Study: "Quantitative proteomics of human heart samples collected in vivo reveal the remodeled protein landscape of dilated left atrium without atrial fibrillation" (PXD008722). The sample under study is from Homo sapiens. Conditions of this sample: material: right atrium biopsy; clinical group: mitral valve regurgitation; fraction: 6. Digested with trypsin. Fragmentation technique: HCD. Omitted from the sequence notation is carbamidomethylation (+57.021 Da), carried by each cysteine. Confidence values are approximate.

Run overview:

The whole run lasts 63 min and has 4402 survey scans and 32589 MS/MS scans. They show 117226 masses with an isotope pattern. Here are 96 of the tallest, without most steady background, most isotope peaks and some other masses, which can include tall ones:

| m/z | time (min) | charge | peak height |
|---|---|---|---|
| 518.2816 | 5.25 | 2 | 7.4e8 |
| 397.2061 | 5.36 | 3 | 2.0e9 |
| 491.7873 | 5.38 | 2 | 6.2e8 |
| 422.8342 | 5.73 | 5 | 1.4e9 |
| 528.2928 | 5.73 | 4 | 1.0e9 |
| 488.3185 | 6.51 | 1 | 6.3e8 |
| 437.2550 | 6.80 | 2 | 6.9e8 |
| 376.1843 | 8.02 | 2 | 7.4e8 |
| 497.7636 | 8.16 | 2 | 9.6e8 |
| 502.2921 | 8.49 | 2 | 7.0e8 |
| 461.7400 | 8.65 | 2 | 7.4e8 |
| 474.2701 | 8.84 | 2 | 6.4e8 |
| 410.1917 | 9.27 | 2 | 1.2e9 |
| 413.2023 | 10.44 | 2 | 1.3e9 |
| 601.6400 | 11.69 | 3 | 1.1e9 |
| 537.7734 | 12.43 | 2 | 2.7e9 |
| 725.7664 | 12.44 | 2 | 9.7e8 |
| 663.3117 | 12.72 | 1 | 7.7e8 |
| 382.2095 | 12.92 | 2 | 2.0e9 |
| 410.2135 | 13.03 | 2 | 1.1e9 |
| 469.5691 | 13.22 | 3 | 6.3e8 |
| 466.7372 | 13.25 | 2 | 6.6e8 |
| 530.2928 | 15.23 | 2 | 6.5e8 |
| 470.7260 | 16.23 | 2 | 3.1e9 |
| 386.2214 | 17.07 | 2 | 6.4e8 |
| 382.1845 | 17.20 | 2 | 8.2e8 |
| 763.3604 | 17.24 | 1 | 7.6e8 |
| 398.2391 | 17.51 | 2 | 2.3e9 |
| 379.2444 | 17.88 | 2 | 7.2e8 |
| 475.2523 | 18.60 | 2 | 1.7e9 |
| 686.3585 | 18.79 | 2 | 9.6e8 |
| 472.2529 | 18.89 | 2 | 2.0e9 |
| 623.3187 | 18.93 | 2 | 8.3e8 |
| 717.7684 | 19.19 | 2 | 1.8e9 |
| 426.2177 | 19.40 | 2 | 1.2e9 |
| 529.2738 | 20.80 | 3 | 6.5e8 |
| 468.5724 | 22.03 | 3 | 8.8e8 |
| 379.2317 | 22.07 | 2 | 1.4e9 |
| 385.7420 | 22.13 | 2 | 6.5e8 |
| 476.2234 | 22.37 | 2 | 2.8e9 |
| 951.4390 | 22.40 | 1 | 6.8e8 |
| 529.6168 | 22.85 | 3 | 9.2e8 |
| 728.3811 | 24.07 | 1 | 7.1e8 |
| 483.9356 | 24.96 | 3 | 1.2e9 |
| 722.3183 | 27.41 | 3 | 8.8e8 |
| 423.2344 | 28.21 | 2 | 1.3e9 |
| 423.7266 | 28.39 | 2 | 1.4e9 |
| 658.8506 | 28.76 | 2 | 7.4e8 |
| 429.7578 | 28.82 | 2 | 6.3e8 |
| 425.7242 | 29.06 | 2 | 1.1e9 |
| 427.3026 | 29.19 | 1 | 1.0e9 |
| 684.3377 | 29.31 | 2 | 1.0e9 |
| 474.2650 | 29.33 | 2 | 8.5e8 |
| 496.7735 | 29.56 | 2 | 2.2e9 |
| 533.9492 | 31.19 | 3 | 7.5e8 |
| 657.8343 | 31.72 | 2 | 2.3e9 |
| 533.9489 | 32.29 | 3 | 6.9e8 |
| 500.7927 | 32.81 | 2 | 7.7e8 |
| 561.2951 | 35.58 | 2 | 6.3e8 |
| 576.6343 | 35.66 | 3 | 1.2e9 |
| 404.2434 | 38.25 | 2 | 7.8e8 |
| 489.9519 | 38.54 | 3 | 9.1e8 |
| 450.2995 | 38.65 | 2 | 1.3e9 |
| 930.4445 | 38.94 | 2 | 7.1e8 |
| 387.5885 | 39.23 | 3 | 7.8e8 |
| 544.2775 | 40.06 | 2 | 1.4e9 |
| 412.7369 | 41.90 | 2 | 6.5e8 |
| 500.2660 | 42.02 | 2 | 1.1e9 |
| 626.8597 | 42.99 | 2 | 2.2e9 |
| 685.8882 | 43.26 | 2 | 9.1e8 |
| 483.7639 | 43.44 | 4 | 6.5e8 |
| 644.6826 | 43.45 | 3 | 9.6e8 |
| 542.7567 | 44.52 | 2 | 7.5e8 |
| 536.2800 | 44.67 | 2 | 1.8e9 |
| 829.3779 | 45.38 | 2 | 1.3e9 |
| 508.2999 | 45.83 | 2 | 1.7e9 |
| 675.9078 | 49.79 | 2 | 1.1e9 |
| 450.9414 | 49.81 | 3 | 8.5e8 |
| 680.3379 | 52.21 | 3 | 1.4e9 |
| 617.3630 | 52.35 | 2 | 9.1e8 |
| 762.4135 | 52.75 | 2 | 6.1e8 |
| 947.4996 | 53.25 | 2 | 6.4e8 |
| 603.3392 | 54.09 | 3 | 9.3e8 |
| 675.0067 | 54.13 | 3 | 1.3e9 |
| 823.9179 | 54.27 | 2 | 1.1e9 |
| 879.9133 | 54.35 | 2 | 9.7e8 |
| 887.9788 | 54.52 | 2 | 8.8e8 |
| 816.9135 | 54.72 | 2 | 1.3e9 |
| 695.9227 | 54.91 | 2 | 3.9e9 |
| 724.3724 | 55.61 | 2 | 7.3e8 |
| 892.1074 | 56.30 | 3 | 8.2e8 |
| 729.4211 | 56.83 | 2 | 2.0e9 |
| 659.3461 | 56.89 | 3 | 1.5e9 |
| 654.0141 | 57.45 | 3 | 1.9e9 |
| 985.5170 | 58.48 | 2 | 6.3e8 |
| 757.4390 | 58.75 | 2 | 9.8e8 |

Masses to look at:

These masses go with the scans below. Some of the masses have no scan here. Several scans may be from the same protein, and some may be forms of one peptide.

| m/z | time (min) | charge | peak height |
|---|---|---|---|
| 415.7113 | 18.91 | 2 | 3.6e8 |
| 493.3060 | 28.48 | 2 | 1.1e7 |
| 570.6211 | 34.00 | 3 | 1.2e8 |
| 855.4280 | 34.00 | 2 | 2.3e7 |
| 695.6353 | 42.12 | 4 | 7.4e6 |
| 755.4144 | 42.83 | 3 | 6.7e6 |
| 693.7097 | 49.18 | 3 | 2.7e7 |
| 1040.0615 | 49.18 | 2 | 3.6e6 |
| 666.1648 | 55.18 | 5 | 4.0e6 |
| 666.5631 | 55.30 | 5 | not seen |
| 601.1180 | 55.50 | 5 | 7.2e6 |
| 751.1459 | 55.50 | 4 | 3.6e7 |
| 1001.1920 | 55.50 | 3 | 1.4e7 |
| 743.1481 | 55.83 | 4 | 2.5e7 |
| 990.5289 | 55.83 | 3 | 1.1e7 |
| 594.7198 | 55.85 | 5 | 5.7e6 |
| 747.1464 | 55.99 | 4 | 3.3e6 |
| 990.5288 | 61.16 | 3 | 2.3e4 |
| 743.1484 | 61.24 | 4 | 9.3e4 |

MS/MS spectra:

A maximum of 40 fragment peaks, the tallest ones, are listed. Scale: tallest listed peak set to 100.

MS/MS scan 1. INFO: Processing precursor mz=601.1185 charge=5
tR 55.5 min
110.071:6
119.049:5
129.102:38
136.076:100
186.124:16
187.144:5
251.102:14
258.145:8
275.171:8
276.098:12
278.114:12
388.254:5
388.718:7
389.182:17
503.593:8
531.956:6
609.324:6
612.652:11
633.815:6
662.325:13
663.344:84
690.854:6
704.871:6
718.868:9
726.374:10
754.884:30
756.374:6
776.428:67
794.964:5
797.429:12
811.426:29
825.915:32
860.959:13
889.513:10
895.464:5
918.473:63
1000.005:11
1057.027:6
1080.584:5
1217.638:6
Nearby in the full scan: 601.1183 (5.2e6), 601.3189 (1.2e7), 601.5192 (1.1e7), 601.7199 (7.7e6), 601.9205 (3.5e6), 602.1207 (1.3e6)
Peak assignments: 110.071 = H immonium, 129.102 = y1-H2O+, 136.076 = Y immonium, 186.124 = b2+, 258.145 = y2-NH3+, 275.171 = y2+, 276.098 = GW(+31.99) internal, 278.114 = YN internal, 388.254 = y3+, 388.718 = y6++, 389.182 = IGW(+31.99) internal, 503.593 = b14+++, 609.324 = b11++, 612.652 = b17+++, 663.344 = y5+, 690.854 = b12++, 726.374 = b13++, 754.884 = b14++, 776.428 = y6+, 811.426 = b15++, 860.959 = b16++, 889.513 = y7+, 918.473 = b17++, 1000.005 = b18++, 1057.027 = b19++, 1080.584 = b10+, 1217.638 = b11+
First choice: GKPEAHFSLIHYAGIVDYNIIGW(+31.99)LQK (85%)
From: Myosin-7 (MYH7, P12883)

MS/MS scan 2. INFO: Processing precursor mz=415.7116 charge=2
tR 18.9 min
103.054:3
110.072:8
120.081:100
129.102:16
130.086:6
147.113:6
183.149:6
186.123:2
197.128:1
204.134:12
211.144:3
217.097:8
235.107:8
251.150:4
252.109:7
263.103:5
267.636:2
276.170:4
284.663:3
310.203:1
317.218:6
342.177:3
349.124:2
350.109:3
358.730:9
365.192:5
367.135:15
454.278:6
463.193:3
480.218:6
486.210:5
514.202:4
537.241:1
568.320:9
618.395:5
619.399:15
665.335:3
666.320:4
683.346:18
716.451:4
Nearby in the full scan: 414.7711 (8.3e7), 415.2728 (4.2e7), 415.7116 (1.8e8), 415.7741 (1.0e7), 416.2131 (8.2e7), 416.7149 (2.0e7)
Peak assignments: 110.072 = H immonium, 120.081 = F immonium, 129.102 = y1-H2O+, 130.086 = y1-NH3+, 147.113 = y1+, 186.123 = y2-H2O+, 204.134 = y2+, 235.107 = a2+, 251.150 = HL internal, 252.109 = NH internal, 263.103 = b2+, 284.663 = y5++, 317.218 = y3+, 342.177 = y6++, 365.192 = NHL internal, 367.135 = DNH internal, 454.278 = y4+, 480.218 = DNHL internal, 486.210 = a4+, 514.202 = b4+, 568.320 = y5+, 665.335 = y6-H2O+, 666.320 = y6-NH3+, 683.346 = y6+
First choice: FDNHLGK (99%)
From: Myosin-7 (MYH7, P12883)

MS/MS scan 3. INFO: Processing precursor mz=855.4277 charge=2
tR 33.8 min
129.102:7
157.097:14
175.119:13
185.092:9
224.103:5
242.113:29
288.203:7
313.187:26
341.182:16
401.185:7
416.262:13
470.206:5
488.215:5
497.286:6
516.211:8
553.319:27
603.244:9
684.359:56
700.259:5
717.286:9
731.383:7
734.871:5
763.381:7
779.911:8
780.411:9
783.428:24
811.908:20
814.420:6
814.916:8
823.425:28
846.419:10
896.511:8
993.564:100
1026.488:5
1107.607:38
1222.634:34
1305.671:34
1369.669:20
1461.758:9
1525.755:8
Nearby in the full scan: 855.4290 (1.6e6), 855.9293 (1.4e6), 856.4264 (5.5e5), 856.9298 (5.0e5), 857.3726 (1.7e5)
Peak assignments: 157.097 = a2+, 175.119 = y1+, 185.092 = b2+, 224.103 = b3-H2O+, 242.113 = b3+, 288.203 = y2+, 313.187 = a4+, 341.182 = b4+, 401.185 = PGVM(+15.99) internal, 416.262 = y3+, 470.206 = b5-H2O+, 488.215 = b5+, 497.286 = y8++, 516.211 = PGVM(+15.99)D internal, 553.319 = y4+, 603.244 = b6+, 684.359 = y5+, 700.259 = b7-NH3+, 717.286 = b7+, 731.383 = y13-CH4SO++, 734.871 = y12++, 763.381 = y13++, 779.911 = y14-CH4SO++, 780.411 = y14-CH4SO++ 13C, 783.428 = y6+, 811.908 = y14++, 823.425 = prec-CH4SO++, 846.419 = prec-H2O++, 896.511 = y7+, 993.564 = y8+, 1026.488 = b10+, 1107.607 = y9+, 1222.634 = y10+, 1305.671 = y11-CH4SO+, 1369.669 = y11+, 1461.758 = y13-CH4SO+, 1525.755 = y13+
First choice: SPGVM(+15.99)DNPLVMHQLR (99%)
From: Myosin-7 (MYH7, P12883)

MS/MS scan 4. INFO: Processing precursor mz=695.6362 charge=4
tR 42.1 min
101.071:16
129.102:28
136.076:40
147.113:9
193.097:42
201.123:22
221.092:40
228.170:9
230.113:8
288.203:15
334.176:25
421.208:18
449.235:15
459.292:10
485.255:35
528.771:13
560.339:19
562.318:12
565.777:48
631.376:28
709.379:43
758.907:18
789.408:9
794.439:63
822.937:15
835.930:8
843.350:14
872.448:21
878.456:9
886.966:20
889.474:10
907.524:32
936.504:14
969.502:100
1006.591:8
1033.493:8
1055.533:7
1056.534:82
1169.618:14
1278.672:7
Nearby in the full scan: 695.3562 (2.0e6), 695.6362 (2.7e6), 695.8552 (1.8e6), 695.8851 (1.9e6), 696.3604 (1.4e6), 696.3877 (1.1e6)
Peak assignments: 101.071 = Q immonium, 129.102 = y1-H2O+, 136.076 = Y immonium, 147.113 = y1+, 201.123 = y2-NH3+, 228.170 = b2+, 230.113 = ATG internal, 459.292 = y5+, 560.339 = y6+, 631.376 = y7+, 709.379 = b13++, 758.907 = b14++, 794.439 = y8+, 822.937 = b15++, 872.448 = b8-NH3+, 878.456 = b16-NH3++, 886.966 = b16++, 889.474 = b8+, 907.524 = y9+, 936.504 = b17++, 1006.591 = y10+
First choice: VKVGNEYVTKGQNVQQVIYATGALAK via the M+1 peak (90%)
From: Myosin-7 (MYH7, P12883)

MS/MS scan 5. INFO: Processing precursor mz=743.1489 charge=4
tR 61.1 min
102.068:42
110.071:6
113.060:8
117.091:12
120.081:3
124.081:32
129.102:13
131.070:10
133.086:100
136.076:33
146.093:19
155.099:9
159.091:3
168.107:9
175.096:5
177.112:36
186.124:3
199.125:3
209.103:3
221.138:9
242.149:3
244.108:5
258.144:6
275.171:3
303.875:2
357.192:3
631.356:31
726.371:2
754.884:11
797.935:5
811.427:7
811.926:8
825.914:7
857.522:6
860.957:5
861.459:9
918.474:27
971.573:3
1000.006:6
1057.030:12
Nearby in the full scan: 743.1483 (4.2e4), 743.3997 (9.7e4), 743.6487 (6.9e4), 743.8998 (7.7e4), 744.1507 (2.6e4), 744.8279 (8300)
Against scan 1, the neutral mass is about 31.99 Da lighter. The peaks in common include that scan's b13++, b14++, b15++, b16++, b17++, b18++, b19++ and y2+. Shifted by that mass: scan 1's y5+ to 631.356, y7+ to 857.522.
Peak assignments: 110.071 = H immonium, 120.081 = F immonium, 129.102 = y1-H2O+, 133.086 = b3-H2O++, 136.076 = Y immonium, 159.091 = W immonium, 186.124 = b2+, 209.103 = AH internal, 242.149 = LQ internal, 244.108 = GW internal, 258.144 = y2-NH3+, 275.171 = y2+, 357.192 = IGW internal, 631.356 = y5+, 726.371 = b13++, 754.884 = b14++, 811.427 = b15++, 811.926 = b15++ 13C, 857.522 = y7+, 860.957 = b16++, 861.459 = b16++ 13C, 918.474 = b17++, 971.573 = y8+, 1000.006 = b18++, 1057.030 = b19++
First choice: GKPEAHFSLIHYAGIVDYNIIGWLQK (90%)
From: Myosin-7 (MYH7, P12883)

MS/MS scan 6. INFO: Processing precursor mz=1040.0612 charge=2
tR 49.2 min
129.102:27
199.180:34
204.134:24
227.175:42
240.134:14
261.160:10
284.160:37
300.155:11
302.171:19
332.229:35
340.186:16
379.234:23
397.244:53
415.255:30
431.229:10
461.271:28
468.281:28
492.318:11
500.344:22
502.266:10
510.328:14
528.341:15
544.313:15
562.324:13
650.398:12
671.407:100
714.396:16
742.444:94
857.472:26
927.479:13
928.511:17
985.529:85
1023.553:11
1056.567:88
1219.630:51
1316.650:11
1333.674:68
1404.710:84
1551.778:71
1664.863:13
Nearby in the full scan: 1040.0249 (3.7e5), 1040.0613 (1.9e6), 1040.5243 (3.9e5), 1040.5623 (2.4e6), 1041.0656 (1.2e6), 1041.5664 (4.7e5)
Peak assignments: 129.102 = y1-H2O+, 199.180 = a2+, 204.134 = y2+, 227.175 = b2+, 261.160 = LF internal, 284.160 = LST-H2O internal, 302.171 = LST internal, 332.229 = y3+, 340.186 = PIE internal, 397.244 = b4-H2O+, 415.255 = b4+, 461.271 = y4+, 468.281 = PIEK internal, 500.344 = a5+, 510.328 = b5-H2O+, 528.341 = b5+, 671.407 = y6+, 742.444 = y7+, 857.472 = y8+, 928.511 = y9+, 985.529 = y10+, 1023.553 = b9+, 1056.567 = y11+, 1219.630 = y12+, 1316.650 = y13-NH3+, 1333.674 = y13+, 1404.710 = y14+, 1551.778 = y15+, 1664.863 = y16+
First choice: LLSTLFANYAGADAPIEKGK (99%)
From: Myosin-7 (MYH7, P12883)

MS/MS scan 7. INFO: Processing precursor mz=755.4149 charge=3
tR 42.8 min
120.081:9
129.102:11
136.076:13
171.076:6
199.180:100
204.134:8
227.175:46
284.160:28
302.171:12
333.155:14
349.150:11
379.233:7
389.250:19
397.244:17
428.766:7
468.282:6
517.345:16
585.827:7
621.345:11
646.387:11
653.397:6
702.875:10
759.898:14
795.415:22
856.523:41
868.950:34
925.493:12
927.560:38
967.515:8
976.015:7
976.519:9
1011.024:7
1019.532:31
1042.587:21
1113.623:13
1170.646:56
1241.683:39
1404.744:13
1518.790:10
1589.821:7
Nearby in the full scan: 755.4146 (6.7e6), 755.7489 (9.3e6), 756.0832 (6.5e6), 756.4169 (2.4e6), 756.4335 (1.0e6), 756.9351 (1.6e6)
Against scan 6, the neutral mass is about 185.12 Da heavier. Shared peaks include that scan's b2+ and y2+. Moved by the same mass: that scan's y3+ to 517.345 (y5+ here), y4+ to 646.387 (y6+ here), y6+ to 856.523 (y8+ here), y7+ to 927.560 (y9+ here), y8+ to 1042.587 (y10+ here).
Peak assignments: 120.081 = F immonium, 129.102 = y1-H2O+, 136.076 = Y immonium, 199.180 = a2+, 204.134 = y2+, 227.175 = b2+, 284.160 = LST-H2O internal, 302.171 = LST internal, 333.155 = FAN internal, 349.150 = ANY internal, 389.250 = y4+, 397.244 = b4-H2O+, 428.766 = y8++, 468.282 = PIEK internal, 517.345 = y5+, 585.827 = y12++, 621.345 = y13++, 646.387 = y6+, 653.397 = PIEKGK internal, 702.875 = y14++, 759.898 = y15++, 795.415 = y16++, 856.523 = y8+, 868.950 = y17++, 925.493 = y18++, 927.560 = y9+, 976.015 = y19++, 976.519 = y19++ 13C, 1011.024 = y20-NH3++, 1019.532 = y20++, 1042.587 = y10+, 1113.623 = y11+, 1170.646 = y12+, 1241.683 = y13+, 1404.744 = y14+, 1518.790 = y15+, 1589.821 = y16+
First choice: LLSTLFANYAGADAPIEKGKGK (99%)
From: Myosin-7 (MYH7, P12883)

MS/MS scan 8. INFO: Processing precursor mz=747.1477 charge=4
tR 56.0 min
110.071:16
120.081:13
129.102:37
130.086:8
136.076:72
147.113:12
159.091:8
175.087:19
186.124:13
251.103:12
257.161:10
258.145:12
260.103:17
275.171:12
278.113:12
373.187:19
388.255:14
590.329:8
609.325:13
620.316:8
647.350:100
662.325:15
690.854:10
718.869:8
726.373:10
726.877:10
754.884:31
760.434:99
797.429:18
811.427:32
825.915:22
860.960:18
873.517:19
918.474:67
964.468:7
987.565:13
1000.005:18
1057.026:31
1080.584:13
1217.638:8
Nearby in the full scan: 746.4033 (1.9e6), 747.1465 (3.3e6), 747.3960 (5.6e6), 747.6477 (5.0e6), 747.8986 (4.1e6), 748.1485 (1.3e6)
Compared with scan 5, this peptide measures about 16.00 Da heavier. The peaks in common include that scan's b13++, b14++, b15++, b16++, b17++, b18++, b19++ and y2+. Moved by the same mass: that scan's y5+ to 647.350, y7+ to 873.517, y8+ to 987.565.
Peak assignments: 110.071 = H immonium, 120.081 = F immonium, 129.102 = y1-H2O+, 130.086 = y1-NH3+, 136.076 = Y immonium, 147.113 = y1+, 159.091 = W immonium, 186.124 = b2+, 257.161 = y2-H2O+, 258.145 = y2-NH3+, 260.103 = GW(+15.99) internal, 275.171 = y2+, 278.113 = YN internal, 373.187 = IGW(+15.99) internal, 388.255 = y3+, 590.329 = y4+, 609.325 = b11++, 620.316 = b6+, 647.350 = y5+, 690.854 = b12++, 726.373 = b13++, 726.877 = b13++ 13C, 754.884 = b14++, 760.434 = y6+, 811.427 = b15++, 860.960 = b16++, 873.517 = y7+, 918.474 = b17++, 987.565 = y8+, 1000.005 = b18++, 1057.026 = b19++, 1080.584 = b10+, 1217.638 = b11+
First choice: GKPEAHFSLIHYAGIVDYNIIGW(+15.99)LQK (90%)
From: Myosin-7 (MYH7, P12883)

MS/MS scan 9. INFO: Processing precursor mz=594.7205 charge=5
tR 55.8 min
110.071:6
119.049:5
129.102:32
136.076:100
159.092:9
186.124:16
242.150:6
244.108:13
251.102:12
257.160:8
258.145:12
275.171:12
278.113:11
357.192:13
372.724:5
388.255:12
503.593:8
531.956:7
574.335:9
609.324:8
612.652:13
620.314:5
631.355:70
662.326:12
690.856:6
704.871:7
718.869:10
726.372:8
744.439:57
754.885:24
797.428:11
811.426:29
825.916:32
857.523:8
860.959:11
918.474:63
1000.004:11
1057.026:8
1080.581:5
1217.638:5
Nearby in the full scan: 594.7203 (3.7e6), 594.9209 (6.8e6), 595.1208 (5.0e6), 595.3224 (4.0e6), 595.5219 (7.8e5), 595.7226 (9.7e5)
Same neutral mass as scan 5, at another charge, but 5 min earlier. The peaks in common include scan 5's b15++, b16++, b17++, b18++, b19++, y2+, y5+ and y7+.
Peak assignments: 110.071 = H immonium, 129.102 = y1-H2O+, 136.076 = Y immonium, 159.092 = W immonium, 186.124 = b2+, 242.150 = LQ internal, 244.108 = GW internal, 257.160 = y2-H2O+, 258.145 = y2-NH3+, 275.171 = y2+, 278.113 = YN internal, 357.192 = IGW internal, 372.724 = y6++, 388.255 = y3+, 503.593 = b14+++, 574.335 = y4+, 609.324 = b11++, 612.652 = b17+++, 620.314 = b6+, 631.355 = y5+, 690.856 = b12++, 726.372 = b13++, 744.439 = y6+, 754.885 = b14++, 811.426 = b15++, 857.523 = y7+, 860.959 = b16++, 918.474 = b17++, 1000.004 = b18++, 1057.026 = b19++, 1080.581 = b10+, 1217.638 = b11+
First choice: GKPEAHFSLIHYAGIVDYNIIGWLQK (99%)
From: Myosin-7 (MYH7, P12883)

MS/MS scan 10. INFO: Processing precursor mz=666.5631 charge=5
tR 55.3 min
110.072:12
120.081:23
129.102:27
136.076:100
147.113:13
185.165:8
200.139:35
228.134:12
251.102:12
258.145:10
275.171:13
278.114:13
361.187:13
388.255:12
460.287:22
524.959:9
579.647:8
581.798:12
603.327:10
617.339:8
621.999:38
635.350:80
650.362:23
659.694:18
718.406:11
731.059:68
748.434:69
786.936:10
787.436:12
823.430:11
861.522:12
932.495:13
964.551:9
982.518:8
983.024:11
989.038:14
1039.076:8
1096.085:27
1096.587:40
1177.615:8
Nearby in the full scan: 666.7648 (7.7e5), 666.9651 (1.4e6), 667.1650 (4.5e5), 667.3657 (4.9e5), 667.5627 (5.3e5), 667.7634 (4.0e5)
Peak assignments: 110.072 = H immonium, 120.081 = F immonium, 129.102 = y1-H2O+, 136.076 = Y immonium, 147.113 = y1+, 200.139 = a2+, 228.134 = b2+, 258.145 = y2-NH3+, 275.171 = y2+, 278.114 = YN internal, 361.187 = IGW(+3.99) internal, 388.255 = y3+, 524.959 = b14+++, 621.999 = b17+++, 635.350 = y5+, 659.694 = b18+++, 718.406 = b13++, 731.059 = b20+++, 748.434 = y6+, 786.936 = b14++, 787.436 = b14++ 13C, 823.430 = b22+++, 861.522 = y7+, 932.495 = b17++, 989.038 = b18++, 1096.085 = b20++, 1096.587 = b20++ 13C, 1177.615 = b21++
First choice: NIKGKPEAHFSLIHYAGIVDYNIIGW(+3.99)LQK (40%)
From: Myosin-7 (MYH7, P12883), if the peptide is right

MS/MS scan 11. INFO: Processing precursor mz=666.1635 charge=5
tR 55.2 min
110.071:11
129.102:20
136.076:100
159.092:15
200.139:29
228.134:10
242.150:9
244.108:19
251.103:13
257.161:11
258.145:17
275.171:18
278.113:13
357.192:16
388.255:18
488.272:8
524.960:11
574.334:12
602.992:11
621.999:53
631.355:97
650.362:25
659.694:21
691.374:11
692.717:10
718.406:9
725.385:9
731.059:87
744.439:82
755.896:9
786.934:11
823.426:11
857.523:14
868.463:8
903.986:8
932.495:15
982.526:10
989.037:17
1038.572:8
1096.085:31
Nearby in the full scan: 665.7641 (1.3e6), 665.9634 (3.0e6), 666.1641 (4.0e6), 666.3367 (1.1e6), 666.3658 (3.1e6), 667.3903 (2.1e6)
Peak assignments: 110.071 = H immonium, 129.102 = y1-H2O+, 136.076 = Y immonium, 159.092 = W immonium, 200.139 = a2+, 228.134 = b2+, 242.150 = LQ internal, 244.108 = GW internal, 257.161 = y2-H2O+, 258.145 = y2-NH3+, 275.171 = y2+, 278.113 = YN internal, 357.192 = IGW internal, 388.255 = y3+, 488.272 = b9++, 524.960 = b14+++, 574.334 = y4+, 602.992 = b16+++, 621.999 = b17+++, 631.355 = y5+, 659.694 = b18+++, 692.717 = b19+++, 718.406 = b13++, 731.059 = b20+++, 744.439 = y6+, 786.934 = b14++, 823.426 = b22+++, 857.523 = y7+, 868.463 = b15++, 903.986 = b16++, 932.495 = b17++, 989.037 = b18++, 1038.572 = b19++, 1096.085 = b20++
First choice: NIKGKPEAHFSLIHYAGIVDYNIIGWLQK via the M+2 peak (80%); or NIKGKPEAHFSLIHYAGIVDYN(+0.98)IIGWLQK via the M+1 peak (20%)
A deamidated peptide is hard to tell from a heavier isotope of the unmodified one.
From: Myosin-7 (MYH7, P12883)

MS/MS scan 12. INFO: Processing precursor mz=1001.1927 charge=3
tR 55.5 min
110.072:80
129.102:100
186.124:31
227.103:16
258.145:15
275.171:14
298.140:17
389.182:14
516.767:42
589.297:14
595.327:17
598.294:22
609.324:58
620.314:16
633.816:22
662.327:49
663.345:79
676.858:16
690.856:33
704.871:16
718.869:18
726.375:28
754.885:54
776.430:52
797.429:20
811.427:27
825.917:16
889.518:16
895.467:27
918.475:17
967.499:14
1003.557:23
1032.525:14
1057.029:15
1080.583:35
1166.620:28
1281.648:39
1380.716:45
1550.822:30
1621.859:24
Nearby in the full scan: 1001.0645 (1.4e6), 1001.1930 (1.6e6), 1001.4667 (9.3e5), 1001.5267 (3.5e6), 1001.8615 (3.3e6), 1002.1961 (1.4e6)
Same neutral mass as scan 1, in a different charge state and at about the same time. The peaks in common include that scan's b14++, b15++, b17++, b19++, y2+, y5+, y6+ and y7+.
Peak assignments: 110.072 = H immonium, 129.102 = y1-H2O+, 186.124 = b2+, 227.103 = PE internal, 258.145 = y2-NH3+, 275.171 = y2+, 298.140 = PEA internal, 389.182 = IGW(+31.99) internal, 589.297 = y4-NH3+, 609.324 = b11++, 620.314 = b6+, 663.345 = y5+, 690.856 = b12++, 726.375 = b13++, 754.885 = b14++, 776.430 = y6+, 811.427 = b15++, 889.518 = y7+, 918.475 = b17++, 967.499 = b9+, 1003.557 = y8+, 1057.029 = b19++, 1080.583 = b10+, 1166.620 = y9+, 1281.648 = y10+, 1380.716 = b12+, 1550.822 = y13+, 1621.859 = b15+
First choice: GKPEAHFSLIHYAGIVDYNIIGW(+31.99)LQK (85%)
From: Myosin-7 (MYH7, P12883)

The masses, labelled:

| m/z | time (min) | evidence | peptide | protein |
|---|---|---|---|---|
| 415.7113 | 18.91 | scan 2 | FDNHLGK | MYH7 |
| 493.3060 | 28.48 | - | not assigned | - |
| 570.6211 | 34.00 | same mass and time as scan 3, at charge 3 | SPGVM(+15.99)DNPLVMHQLR | MYH7 |
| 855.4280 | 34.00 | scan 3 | SPGVM(+15.99)DNPLVMHQLR | MYH7 |
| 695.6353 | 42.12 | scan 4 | VKVGNEYVTKGQNVQQVIYATGALAK via the M+1 peak | MYH7 |
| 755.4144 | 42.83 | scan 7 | LLSTLFANYAGADAPIEKGKGK | MYH7 |
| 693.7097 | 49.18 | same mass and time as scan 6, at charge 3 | LLSTLFANYAGADAPIEKGK | MYH7 |
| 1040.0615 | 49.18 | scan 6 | LLSTLFANYAGADAPIEKGK | MYH7 |
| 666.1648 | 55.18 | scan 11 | NIKGKPEAHFSLIHYAGIVDYNIIGWLQK via the M+2 peak (uncertain) | MYH7 |
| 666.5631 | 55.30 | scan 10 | NIKGKPEAHFSLIHYAGIVDYNIIGW(+3.99)LQK (only a guess) | MYH7, if the peptide is right |
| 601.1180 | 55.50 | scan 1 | GKPEAHFSLIHYAGIVDYNIIGW(+31.99)LQK | MYH7 |
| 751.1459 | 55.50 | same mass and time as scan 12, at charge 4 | GKPEAHFSLIHYAGIVDYNIIGW(+31.99)LQK | MYH7 |
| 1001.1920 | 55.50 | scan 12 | GKPEAHFSLIHYAGIVDYNIIGW(+31.99)LQK | MYH7 |
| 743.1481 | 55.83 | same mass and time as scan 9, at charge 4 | GKPEAHFSLIHYAGIVDYNIIGWLQK | MYH7 |
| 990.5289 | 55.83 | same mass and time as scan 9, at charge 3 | GKPEAHFSLIHYAGIVDYNIIGWLQK | MYH7 |
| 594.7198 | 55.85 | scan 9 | GKPEAHFSLIHYAGIVDYNIIGWLQK | MYH7 |
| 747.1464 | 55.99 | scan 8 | GKPEAHFSLIHYAGIVDYNIIGW(+15.99)LQK | MYH7 |
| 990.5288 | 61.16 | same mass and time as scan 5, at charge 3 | GKPEAHFSLIHYAGIVDYNIIGWLQK | MYH7 |
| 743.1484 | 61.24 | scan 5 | GKPEAHFSLIHYAGIVDYNIIGWLQK | MYH7 |

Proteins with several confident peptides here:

- Scans 1, 2, 3, 4, 5, 6, 7, 8, 9, 11 and 12: 7 peptides of Myosin-7 (MYH7, P12883). These scans cover residues 404-429, 553-559, 568-596, 616-637 and 680-694 of its 1935 residues. Scan 10 may belong here too.